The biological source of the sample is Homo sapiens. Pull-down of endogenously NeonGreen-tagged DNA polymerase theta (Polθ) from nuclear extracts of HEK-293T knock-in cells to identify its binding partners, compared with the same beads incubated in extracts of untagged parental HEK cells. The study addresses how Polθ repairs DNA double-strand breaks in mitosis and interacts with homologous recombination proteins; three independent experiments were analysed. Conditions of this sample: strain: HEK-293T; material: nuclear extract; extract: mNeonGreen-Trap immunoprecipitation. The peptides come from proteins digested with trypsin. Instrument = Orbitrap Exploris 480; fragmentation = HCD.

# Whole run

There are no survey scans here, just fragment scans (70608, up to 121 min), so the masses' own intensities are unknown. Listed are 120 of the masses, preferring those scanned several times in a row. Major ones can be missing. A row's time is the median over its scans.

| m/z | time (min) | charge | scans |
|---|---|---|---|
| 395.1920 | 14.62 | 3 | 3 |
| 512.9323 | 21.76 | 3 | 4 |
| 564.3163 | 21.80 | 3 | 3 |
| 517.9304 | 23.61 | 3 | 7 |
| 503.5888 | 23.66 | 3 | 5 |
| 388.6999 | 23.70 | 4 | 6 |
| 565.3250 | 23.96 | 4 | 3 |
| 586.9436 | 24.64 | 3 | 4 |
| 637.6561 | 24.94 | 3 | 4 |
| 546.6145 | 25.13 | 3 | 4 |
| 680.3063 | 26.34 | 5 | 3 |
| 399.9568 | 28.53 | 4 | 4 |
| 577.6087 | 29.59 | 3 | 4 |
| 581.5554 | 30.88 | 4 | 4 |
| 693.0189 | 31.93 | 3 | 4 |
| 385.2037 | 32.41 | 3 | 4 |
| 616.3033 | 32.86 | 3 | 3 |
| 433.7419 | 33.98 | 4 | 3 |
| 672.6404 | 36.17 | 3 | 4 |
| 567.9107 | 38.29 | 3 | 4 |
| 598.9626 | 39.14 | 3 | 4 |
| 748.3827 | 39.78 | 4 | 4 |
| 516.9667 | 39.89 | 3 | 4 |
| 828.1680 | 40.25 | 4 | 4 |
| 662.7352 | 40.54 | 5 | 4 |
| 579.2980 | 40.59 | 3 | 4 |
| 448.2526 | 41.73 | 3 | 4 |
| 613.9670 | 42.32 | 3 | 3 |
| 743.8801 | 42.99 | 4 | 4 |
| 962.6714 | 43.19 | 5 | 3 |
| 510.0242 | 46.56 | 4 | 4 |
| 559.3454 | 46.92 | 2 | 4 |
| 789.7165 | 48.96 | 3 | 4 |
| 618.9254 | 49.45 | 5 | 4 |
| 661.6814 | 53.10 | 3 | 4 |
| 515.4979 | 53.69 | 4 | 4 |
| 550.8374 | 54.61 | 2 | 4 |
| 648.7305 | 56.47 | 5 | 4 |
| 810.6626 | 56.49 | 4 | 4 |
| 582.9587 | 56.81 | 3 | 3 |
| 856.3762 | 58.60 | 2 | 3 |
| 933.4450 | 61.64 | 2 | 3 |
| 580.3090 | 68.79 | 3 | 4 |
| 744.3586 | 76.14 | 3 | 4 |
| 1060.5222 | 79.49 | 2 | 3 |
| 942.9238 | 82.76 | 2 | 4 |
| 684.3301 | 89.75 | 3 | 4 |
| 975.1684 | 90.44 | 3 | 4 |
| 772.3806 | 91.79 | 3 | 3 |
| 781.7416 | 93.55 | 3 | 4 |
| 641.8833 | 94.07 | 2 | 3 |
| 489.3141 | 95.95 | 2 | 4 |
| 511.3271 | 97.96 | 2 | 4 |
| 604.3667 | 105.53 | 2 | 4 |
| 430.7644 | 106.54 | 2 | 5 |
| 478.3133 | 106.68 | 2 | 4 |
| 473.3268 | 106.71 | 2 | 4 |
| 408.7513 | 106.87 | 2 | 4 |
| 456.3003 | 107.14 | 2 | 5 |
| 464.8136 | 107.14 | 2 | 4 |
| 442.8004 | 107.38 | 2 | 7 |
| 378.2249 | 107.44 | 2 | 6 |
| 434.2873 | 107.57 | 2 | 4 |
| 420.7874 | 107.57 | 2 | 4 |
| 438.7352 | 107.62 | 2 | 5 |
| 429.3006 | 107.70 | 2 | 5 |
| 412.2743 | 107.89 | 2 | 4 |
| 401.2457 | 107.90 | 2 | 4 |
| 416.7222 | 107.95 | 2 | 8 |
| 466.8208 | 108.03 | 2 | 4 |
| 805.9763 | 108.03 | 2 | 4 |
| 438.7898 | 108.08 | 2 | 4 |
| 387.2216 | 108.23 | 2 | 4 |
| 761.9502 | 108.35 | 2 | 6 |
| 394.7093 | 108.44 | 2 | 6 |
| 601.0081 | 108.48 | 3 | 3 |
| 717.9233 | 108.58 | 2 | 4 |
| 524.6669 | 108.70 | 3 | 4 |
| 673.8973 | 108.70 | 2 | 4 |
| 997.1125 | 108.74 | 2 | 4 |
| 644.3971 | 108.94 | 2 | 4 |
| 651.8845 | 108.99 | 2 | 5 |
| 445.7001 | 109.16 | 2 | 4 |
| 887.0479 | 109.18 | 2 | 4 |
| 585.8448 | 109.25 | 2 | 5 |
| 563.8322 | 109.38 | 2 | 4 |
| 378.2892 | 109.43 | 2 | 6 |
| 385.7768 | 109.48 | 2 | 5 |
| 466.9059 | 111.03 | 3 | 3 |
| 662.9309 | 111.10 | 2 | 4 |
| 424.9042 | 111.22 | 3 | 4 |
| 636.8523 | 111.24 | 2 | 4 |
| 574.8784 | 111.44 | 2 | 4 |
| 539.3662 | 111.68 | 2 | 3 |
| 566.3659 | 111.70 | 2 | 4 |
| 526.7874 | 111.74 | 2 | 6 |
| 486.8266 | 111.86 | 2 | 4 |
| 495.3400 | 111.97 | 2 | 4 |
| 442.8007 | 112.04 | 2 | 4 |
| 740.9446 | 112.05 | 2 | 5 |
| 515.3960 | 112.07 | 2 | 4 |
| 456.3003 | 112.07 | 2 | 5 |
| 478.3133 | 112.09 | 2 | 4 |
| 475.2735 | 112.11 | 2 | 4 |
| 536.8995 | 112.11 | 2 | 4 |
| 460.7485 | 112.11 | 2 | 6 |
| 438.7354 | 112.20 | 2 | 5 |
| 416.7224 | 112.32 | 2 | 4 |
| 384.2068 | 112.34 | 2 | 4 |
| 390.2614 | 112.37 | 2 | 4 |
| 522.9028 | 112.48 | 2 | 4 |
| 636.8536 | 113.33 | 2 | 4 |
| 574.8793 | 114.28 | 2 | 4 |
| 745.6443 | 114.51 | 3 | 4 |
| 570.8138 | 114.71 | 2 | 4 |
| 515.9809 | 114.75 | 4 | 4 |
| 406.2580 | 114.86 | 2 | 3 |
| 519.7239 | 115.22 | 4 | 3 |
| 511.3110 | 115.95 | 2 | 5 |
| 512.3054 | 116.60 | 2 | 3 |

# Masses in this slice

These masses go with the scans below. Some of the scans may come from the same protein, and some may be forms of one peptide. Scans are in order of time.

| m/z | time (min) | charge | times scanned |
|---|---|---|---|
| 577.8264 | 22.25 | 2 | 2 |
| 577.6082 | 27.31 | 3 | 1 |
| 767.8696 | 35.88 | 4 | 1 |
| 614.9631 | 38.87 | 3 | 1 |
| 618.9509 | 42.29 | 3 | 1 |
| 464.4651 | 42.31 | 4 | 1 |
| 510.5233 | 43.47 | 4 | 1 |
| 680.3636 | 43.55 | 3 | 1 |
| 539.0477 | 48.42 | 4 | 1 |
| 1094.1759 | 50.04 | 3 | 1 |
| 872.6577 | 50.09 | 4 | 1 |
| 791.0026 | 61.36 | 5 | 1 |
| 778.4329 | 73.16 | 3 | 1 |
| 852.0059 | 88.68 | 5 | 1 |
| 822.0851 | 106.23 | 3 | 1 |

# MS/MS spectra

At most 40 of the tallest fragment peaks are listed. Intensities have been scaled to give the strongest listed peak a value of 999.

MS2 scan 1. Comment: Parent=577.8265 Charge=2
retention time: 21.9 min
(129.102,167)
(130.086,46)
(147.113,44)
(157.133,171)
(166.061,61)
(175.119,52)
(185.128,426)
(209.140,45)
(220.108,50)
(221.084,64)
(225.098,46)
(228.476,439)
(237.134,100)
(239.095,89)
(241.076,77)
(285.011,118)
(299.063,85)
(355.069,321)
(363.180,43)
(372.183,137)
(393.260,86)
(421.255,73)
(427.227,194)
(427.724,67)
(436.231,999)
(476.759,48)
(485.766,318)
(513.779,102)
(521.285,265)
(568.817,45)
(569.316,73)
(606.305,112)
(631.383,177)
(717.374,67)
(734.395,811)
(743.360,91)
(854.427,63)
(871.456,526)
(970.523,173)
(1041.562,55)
Candidates, best first:
1) IAVHCTVRGAK [high]
Source protein: Large ribosomal subunit protein uL5 (RPL11, P62913)
Peak identities: y8++ at 436.23 | y7 at 734.40 | y8 at 871.46 | b2 at 185.13 | y9++ at 485.77 | y10++ at 521.29 | y8-H2O++ at 427.23 | y6 at 631.38 | y9 at 970.52 | a2 at 157.13 | y1-H2O at 129.10 | internal VH at 237.13 | a4 at 393.26 | internal HC at 241.08 | b4 at 421.26 | precursor-NH3++ at 569.32 | y7-NH3 at 717.37 | y8-NH3 at 854.43 | y10 at 1041.56 | y9-H2O++ at 476.76 | y1-NH3 at 130.09 | precursor-H2O++ at 568.82 | internal VH-CO at 209.14 | y1 at 147.11

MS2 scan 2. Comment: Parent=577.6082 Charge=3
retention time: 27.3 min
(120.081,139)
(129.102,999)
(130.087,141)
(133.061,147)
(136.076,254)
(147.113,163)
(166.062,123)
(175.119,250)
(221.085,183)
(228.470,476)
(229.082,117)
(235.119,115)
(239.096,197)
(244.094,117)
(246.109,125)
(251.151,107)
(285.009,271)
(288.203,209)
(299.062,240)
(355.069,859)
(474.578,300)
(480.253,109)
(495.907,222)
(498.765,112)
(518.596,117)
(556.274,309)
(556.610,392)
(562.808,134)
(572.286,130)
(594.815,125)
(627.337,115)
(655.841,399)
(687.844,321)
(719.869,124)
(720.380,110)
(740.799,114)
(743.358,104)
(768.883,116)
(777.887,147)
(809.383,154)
Candidates, best first:
1) (ac)-ADQGEKENPM(ox)RELR [high]
Source protein: a variant or close relative of Large ribosomal subunit protein uL5 (RPL11, P62913)
Peak identities: y11-CH4SO++ at 655.84 | precursor-CH4SO+++ 13C at 556.61 | y11++ at 687.84 | precursor-CH4SO+++ at 556.27 | y1 at 175.12 | y2 at 288.20 | y13++ at 809.38 | y9-CH4SO++ at 562.81 | y9++ at 594.82 | b2 at 229.08 | y5 at 720.38 | y12-NH3++ at 743.36

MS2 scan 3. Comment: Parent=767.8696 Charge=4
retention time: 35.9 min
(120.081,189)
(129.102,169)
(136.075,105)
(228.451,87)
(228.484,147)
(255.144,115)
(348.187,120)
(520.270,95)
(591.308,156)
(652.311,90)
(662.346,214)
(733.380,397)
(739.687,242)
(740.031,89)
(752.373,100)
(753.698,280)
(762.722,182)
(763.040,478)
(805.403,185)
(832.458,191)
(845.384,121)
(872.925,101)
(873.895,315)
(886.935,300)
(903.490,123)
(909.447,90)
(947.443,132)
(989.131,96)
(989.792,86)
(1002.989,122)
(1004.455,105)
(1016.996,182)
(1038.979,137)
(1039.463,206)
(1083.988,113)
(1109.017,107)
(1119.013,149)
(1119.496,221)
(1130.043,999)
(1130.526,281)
Candidates, best first:
1) APQK(me)HGGGGGGGSGPSAGSGGGGFGGSAAVAAATASGGK [very low]
Source protein: Polycomb protein SUZ12 (SUZ12, Q15022), if the peptide is right
Peak identities: y9 at 733.38 | b23++ at 873.90 | y8 at 662.35 | b27-NH3++ at 1039.46 | y10 at 832.46 | imm. F at 120.08 | y1-H2O at 129.10 | y7 at 591.31 | b29++ at 1119.01 | b27-H2O++ at 1038.98 | b24++ at 947.44 | y11 at 903.49 | b22++ at 845.38 | y4 at 348.19 | b26++ at 1004.46 | y6 at 520.27 | b16++ at 652.31

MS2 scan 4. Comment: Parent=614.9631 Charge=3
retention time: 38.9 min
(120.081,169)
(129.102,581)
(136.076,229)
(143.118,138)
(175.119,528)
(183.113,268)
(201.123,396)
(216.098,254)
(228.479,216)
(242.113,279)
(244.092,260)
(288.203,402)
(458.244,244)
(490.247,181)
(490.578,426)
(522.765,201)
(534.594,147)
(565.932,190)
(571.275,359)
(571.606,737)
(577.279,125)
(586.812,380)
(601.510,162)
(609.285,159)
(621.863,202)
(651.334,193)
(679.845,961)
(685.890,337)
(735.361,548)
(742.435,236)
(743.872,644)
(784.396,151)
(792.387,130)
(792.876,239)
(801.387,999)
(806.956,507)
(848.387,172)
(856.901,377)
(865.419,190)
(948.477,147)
Candidates, best first:
1) (ac)-AQDQGEKENPMRELR [high]
Source protein: Large ribosomal subunit protein uL5 (RPL11, P62913)
Peak identities: y13++ at 801.39 | y11++ at 679.85 | y12++ at 743.87 | y12-NH3++ at 735.36 | y1 at 175.12 | y2 at 288.20 | y9++ at 586.81 | y14-NH3++ at 856.90 | b2 at 242.11 | internal QD at 244.09 | internal QD-CO at 216.10 | y7++ at 458.24 | y13-NH3++ at 792.88 | y8++ at 522.77 | y10++ at 651.33 | y14++ at 865.42 | precursor-NH3+++ at 609.29 | y13+++ at 534.59 | y13-H2O++ at 792.39 | y14+++ at 577.28

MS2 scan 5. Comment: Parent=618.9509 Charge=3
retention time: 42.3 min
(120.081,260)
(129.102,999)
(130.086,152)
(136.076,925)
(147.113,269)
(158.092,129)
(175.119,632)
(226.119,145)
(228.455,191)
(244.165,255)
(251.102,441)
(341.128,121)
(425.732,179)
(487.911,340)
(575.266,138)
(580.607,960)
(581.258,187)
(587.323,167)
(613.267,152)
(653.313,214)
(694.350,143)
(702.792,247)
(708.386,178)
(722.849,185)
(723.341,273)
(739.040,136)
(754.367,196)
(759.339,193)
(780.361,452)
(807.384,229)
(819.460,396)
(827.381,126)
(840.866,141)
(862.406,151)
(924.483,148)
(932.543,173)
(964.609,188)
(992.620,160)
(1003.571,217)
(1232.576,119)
Candidates, best first:
1) DYDRYYERNELYR [high]
Source protein: RNA-binding protein 27 (RBM27, Q9P2N5)
Peak identities: y12+++ at 580.61 | imm. Y at 136.08 | y1 at 175.12 | y11-NH3++ at 780.36 | a2 at 251.10 | y10+++ at 487.91 | b10++ at 702.79 | y9++ at 653.31 | b11++ at 759.34 | b8++ at 581.26 | y10-NH3++ at 722.85 | y6++ at 425.73 | precursor-NH3+++ at 613.27 | y5 at 694.35 | b12++ at 840.87 | y1-NH3 at 158.09
Further peaks fit a co-eluting peptide: KNPTPESVAIGELKGTSK [z=3] - y1 at 147.11 | y8 at 819.46 | b9 at 924.48 | y9 at 932.54 | y10 at 1003.57

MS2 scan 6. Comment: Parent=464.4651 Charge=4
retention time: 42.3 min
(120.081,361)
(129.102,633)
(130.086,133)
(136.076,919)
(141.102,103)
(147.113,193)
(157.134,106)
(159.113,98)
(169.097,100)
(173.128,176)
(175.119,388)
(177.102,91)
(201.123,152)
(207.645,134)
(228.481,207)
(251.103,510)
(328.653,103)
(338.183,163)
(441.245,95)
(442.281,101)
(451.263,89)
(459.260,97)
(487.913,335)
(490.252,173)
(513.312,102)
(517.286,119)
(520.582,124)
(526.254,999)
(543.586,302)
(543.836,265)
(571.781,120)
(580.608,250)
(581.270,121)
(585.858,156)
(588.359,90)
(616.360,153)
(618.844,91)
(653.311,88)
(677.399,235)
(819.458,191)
The same neutral mass as scan 5, at another charge and at about the same time. Recurring here: that scan's y1, y9++, y10+++ and y12+++.
Candidates, best first:
1) DYDRYYERNELYR [high]
Source protein: RNA-binding protein 27 (RBM27, Q9P2N5)
Peak identities: y11+++ at 526.25 | imm. Y at 136.08 | a2 at 251.10 | y1 at 175.12 | y10+++ at 487.91 | y12+++ at 580.61 | y7++ at 490.25 | y2 at 338.18 | y8++ at 571.78 | y3 at 451.26 | y9++ at 653.31

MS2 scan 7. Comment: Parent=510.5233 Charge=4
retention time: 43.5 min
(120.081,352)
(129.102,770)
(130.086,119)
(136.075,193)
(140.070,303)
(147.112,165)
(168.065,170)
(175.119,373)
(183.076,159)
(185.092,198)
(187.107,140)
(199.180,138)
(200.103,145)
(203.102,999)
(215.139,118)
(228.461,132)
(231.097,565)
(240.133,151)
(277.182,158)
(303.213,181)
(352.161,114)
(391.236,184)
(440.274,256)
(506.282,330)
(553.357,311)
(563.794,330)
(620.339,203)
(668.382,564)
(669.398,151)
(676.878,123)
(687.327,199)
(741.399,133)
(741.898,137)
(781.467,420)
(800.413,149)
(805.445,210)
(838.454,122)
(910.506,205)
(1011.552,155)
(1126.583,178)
Candidates, best first:
1) TEAQKELLDTELDLHKR [high]
Source protein: RNA-binding protein 27 (RBM27, Q9P2N5)
Peak identities: a2 at 203.10 | b2 at 231.10 | y5 at 668.38 | y6 at 781.47 | y1 at 175.12 | y8++ at 506.28 | y9++ at 563.79 | y4 at 553.36 | y3 at 440.27 | y13++ at 805.45 | y7 at 910.51 | y10++ at 620.34 | b6 at 687.33 | y6++ at 391.24 | y2 at 303.21 | y9 at 1126.58 | y4++ at 277.18 | y8 at 1011.55 | b7 at 800.41 | internal AQ at 200.10 | y12++ 13C at 741.90 | y12++ at 741.40 | y11++ at 676.88

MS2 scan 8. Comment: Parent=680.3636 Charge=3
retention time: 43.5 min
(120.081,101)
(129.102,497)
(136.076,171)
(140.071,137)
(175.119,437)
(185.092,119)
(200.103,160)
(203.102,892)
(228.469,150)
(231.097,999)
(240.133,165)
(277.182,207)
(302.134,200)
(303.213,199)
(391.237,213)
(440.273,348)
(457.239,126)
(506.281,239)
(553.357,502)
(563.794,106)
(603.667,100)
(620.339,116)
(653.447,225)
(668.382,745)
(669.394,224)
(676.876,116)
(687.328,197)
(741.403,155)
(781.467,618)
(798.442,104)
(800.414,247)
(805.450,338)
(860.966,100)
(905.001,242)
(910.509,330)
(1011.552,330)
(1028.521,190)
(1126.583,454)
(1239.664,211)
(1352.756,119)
The same neutral mass as scan 7, in a different charge state and at about the same time. The peaks in common include scan 7's y8, y8++, y9, y9++, y10++, y11++, y12++ and y13++.
Candidates, best first:
1) TEAQKELLDTELDLHKR [high]
Source protein: RNA-binding protein 27 (RBM27, Q9P2N5)
Peak identities: b2 at 231.10 | a2 at 203.10 | y5 at 668.38 | y6 at 781.47 | y4 at 553.36 | y9 at 1126.58 | y1 at 175.12 | y3 at 440.27 | y13++ at 805.45 | y7 at 910.51 | y8 at 1011.55 | b7 at 800.41 | y15++ at 905.00 | y8++ at 506.28 | y6++ at 391.24 | y10 at 1239.66 | y4++ at 277.18 | b3 at 302.13 | y2 at 303.21 | b6 at 687.33 | b9 at 1028.52 | internal AQ at 200.10 | y12++ at 741.40 | internal EAQK at 457.24 | y11 at 1352.76 | y10++ at 620.34 | y11++ at 676.88 | y9++ at 563.79 | y15+++ at 603.67 | y14-NH3++ at 860.97

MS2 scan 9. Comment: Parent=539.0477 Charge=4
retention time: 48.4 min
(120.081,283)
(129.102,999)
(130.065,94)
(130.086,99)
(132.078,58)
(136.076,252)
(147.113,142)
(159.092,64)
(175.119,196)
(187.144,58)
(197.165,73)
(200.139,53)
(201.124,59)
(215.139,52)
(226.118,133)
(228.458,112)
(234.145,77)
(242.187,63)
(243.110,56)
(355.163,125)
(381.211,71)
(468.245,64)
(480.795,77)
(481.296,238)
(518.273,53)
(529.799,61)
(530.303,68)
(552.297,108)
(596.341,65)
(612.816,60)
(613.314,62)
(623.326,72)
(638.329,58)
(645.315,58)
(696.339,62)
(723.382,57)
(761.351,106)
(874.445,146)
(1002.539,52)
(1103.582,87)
Candidates, best first:
1) KIPQELNNITKLNEHFSK [high]
Source protein: RNA-binding protein 27 (RBM27, Q9P2N5)
Peak identities: y1-H2O at 129.10 | imm. F at 120.08 | y7 at 874.45 | y1 at 147.11 | internal PQE at 355.16 | y9++ at 552.30 | y6 at 761.35 | y1-NH3 at 130.09 | y9 at 1103.58 | y2 at 234.15 | y3 at 381.21 | b5 at 596.34 | internal IPQE at 468.25 | b2 at 242.19 | y4 at 518.27 | y8 at 1002.54

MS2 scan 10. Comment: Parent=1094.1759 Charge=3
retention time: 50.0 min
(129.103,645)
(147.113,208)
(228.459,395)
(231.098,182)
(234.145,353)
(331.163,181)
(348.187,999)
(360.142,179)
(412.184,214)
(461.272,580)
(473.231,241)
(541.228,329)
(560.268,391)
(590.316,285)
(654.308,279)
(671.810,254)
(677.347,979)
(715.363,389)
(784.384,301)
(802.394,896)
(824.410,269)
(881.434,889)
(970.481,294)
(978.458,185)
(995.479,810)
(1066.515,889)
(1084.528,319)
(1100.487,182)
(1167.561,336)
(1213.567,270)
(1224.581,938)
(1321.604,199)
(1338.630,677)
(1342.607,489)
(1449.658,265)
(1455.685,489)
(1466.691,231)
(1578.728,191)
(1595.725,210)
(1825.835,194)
Candidates, best first:
1) LEKGESASPANEEITEEQNGTANGFSEINSK [high]
Source protein: Polycomb protein SUZ12 (SUZ12, Q15022)
Peak identities: y3 at 348.19 | y6 at 677.35 | y12 at 1224.58 | b8 at 802.39 | y8 at 881.43 | y10 at 1066.52 | y9 at 995.48 | y13 at 1338.63 | y1-H2O at 129.10 | y4 at 461.27 | b13 at 1342.61 | b14 at 1455.69 | b7 at 715.36 | y2 at 234.15 | y11 at 1167.56 | internal PANEE at 541.23 | b11 at 1084.53 | b8-H2O at 784.38 | b10 at 970.48 | y5 at 590.32 | internal PANEEI at 654.31 | b12 at 1213.57 | y7 at 824.41 | y14-NH3 at 1449.66 | b13++ at 671.81 | y14 at 1466.69 | internal PANE at 412.18 | y15 at 1595.73 | y1 at 147.11 | y13-NH3 at 1321.60 | y17 at 1825.84 | y9-NH3 at 978.46 | internal TE at 231.10 | y3-NH3 at 331.16 | internal TEE at 360.14

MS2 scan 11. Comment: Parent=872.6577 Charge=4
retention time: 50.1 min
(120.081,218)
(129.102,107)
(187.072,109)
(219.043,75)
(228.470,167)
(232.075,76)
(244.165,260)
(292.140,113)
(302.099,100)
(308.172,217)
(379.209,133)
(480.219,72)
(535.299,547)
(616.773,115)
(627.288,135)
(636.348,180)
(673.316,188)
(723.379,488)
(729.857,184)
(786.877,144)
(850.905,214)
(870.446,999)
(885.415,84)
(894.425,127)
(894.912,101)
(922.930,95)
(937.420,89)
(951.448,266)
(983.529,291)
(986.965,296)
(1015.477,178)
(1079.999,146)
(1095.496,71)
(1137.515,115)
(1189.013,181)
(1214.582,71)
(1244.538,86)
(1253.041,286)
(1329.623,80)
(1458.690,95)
Candidates, best first:
1) LGHAGGNQSDASHLLNQSGGAGEDCQIFSTPGHPK [high]
Source protein: RNA-binding protein 27 (RBM27, Q9P2N5)
Peak identities: y8 at 870.45 | y5 at 535.30 | y7 at 723.38 | b21++ at 986.97 | y9 at 983.53 | b26++ at 1253.04 | b20++ at 951.45 | y2 at 244.17 | imm. F at 120.08 | b3 at 308.17 | b17++ at 850.91 | b14++ at 673.32 | b15++ at 729.86 | b25++ at 1189.01 | y6 at 636.35 | b22++ at 1015.48 | b23++ at 1080.00 | b16++ at 786.88 | b4 at 379.21 | b18++ at 894.43 | b24++ at 1137.52 | b13++ at 616.77 | internal PGH at 292.14 | internal DA at 187.07 | y1-H2O at 129.10 | internal GED at 302.10 | b19++ at 922.93 | b15 at 1458.69 | b10 at 937.42 | b26-NH3++ at 1244.54 | b18-H2O++ at 885.42 | y12 at 1329.62 | internal CQ at 232.08 | internal DC at 219.04

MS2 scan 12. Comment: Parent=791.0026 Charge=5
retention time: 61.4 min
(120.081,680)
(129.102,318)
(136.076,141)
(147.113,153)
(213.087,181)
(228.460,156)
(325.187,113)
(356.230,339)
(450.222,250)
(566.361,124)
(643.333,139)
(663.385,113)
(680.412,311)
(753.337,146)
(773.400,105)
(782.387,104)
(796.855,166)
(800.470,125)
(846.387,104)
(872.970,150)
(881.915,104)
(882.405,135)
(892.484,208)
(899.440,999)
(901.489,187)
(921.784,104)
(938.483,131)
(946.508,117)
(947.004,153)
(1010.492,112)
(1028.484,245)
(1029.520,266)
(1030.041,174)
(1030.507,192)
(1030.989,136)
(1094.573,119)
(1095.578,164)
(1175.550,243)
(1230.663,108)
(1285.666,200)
Candidates, best first:
1) KQVPLNPDLNQTKPGNFPSLAVSSNEFEPSNSHMVK [fairly high]
Source protein: Polycomb protein SUZ12 (SUZ12, Q15022)
Peak identities: y8 at 899.44 | b2-H2O++ at 120.08 | b3 at 356.23 | y1-H2O at 129.10 | b6 at 680.41 | y8++ at 450.22 | y9 at 1028.48 | y10 at 1175.55 | b8 at 892.48 | internal PD at 213.09 | b19-NH3++ at 1030.04 | y14++ at 796.86 | y1 at 147.11 | b17++ 13C at 947.00 | b16++ at 872.97 | y13++ at 753.34 | y8-NH3 at 882.41 | b5 at 566.36 | b17++ at 946.51 | internal QVP at 325.19 | b6-NH3 at 663.39 | b11-NH3 at 1230.66 | y15++ at 846.39 | y16++ at 881.92

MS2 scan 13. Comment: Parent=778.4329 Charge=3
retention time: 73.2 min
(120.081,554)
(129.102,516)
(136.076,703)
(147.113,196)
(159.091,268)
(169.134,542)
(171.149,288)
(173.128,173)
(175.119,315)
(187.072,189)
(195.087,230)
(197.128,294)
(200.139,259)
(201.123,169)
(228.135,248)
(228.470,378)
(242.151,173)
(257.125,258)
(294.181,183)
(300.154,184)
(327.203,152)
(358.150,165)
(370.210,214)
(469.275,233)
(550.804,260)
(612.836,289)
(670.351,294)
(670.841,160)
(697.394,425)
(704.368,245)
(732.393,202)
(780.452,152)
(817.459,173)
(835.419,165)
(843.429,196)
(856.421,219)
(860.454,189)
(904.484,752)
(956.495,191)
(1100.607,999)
Candidates, best first:
1) AANIVIQTEPPVPVSINSNITR [fairly high]
Source protein: RNA-binding protein 27 (RBM27, Q9P2N5)
Peak identities: y10 at 1100.61 | y8 at 904.48 | y13++ at 697.39 | y1 at 175.12 | y10++ at 550.80 | b3 at 257.13 | y6 at 704.37 | b5 at 469.28 | b4 at 370.21 | internal PPV at 294.18 | y7 at 817.46 | internal NIV at 327.20

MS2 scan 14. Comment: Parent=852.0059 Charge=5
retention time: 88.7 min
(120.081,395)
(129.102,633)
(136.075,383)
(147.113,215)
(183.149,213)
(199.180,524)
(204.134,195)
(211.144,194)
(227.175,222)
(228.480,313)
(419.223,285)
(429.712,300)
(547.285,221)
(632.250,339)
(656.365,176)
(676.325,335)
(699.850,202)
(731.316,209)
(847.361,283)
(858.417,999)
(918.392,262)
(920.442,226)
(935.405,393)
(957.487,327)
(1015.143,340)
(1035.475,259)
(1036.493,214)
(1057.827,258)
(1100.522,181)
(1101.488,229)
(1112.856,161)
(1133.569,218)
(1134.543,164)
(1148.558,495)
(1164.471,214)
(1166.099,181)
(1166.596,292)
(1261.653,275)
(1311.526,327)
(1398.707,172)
Candidates, best first:
1) LIKDDASDVQEDSAMEDKFYSLDELHILDMIEQGSAGK [fairly high]
Source protein: E3 ubiquitin-protein ligase DZIP3 (DZIP3, Q86Y13)
Peak identities: b8 at 858.42 | y1-H2O at 129.10 | a2 at 199.18 | y11 at 1148.56 | imm. F at 120.08 | imm. Y at 136.08 | y7 at 676.33 | b9 at 957.49 | b8++ at 429.71 | y5 at 419.22 | y12 at 1261.65 | y10 at 1035.48 | y28+++ at 1057.83 | y9 at 920.44 | b2 at 227.18 | y6 at 547.29 | y20++ at 1133.57 | y1 at 147.11 | y13++ at 699.85 | y2 at 204.13 | y29+++ at 1100.52 | b6 at 656.37 | y13 at 1398.71 | b29+++ at 1112.86

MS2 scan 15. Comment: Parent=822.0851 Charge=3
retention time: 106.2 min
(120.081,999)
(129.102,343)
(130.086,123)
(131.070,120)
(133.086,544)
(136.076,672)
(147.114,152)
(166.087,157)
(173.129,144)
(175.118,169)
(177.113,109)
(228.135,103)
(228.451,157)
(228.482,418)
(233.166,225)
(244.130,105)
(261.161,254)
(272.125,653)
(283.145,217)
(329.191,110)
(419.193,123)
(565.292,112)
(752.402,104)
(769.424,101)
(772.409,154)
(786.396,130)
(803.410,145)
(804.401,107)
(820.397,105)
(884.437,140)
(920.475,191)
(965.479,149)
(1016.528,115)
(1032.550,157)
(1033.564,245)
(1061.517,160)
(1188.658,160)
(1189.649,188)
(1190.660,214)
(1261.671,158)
Candidates, best first: unidentified

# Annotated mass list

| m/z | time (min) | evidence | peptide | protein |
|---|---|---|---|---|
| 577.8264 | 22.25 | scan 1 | IAVHCTVRGAK | RPL11 |
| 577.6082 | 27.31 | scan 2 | (ac)-ADQGEKENPM(ox)RELR | a variant or close relative of RPL11 |
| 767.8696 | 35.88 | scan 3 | APQK(me)HGGGGGGGSGPSAGSGGGGFGGSAAVAAATASGGK (only a guess) | SUZ12, if the peptide is right |
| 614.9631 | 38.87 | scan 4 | (ac)-AQDQGEKENPMRELR | RPL11 |
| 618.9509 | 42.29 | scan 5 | DYDRYYERNELYR | RBM27 |
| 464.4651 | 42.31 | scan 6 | DYDRYYERNELYR | RBM27 |
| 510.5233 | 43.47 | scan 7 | TEAQKELLDTELDLHKR | RBM27 |
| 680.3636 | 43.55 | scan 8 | TEAQKELLDTELDLHKR | RBM27 |
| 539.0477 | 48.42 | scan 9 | KIPQELNNITKLNEHFSK | RBM27 |
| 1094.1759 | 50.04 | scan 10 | LEKGESASPANEEITEEQNGTANGFSEINSK | SUZ12 |
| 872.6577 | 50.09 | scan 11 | LGHAGGNQSDASHLLNQSGGAGEDCQIFSTPGHPK | RBM27 |
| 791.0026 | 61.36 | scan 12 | KQVPLNPDLNQTKPGNFPSLAVSSNEFEPSNSHMVK | SUZ12 |
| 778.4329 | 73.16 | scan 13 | AANIVIQTEPPVPVSINSNITR | RBM27 |
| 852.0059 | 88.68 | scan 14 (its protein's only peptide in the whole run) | LIKDDASDVQEDSAMEDKFYSLDELHILDMIEQGSAGK | DZIP3 (rests on one peptide) |
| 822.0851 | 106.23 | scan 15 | unknown | - |

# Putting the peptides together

- Scans 1, 2 and 4: 3 peptides of Large ribosomal subunit protein uL5 (RPL11, P62913) or of its close relatives.
- Scans 5, 6, 7, 8, 9, 11 and 13: 5 peptides of RNA-binding protein 27 (RBM27, Q9P2N5). These scans cover residues 145-157, 532-553, 606-623, 752-786 and 896-912 of its 1060 residues.
- Scans 10 and 12: 2 peptides of Polycomb protein SUZ12 (SUZ12, Q15022). These scans cover residues 211-246 and 688-718 of its 739 residues. Scan 3 may belong here too.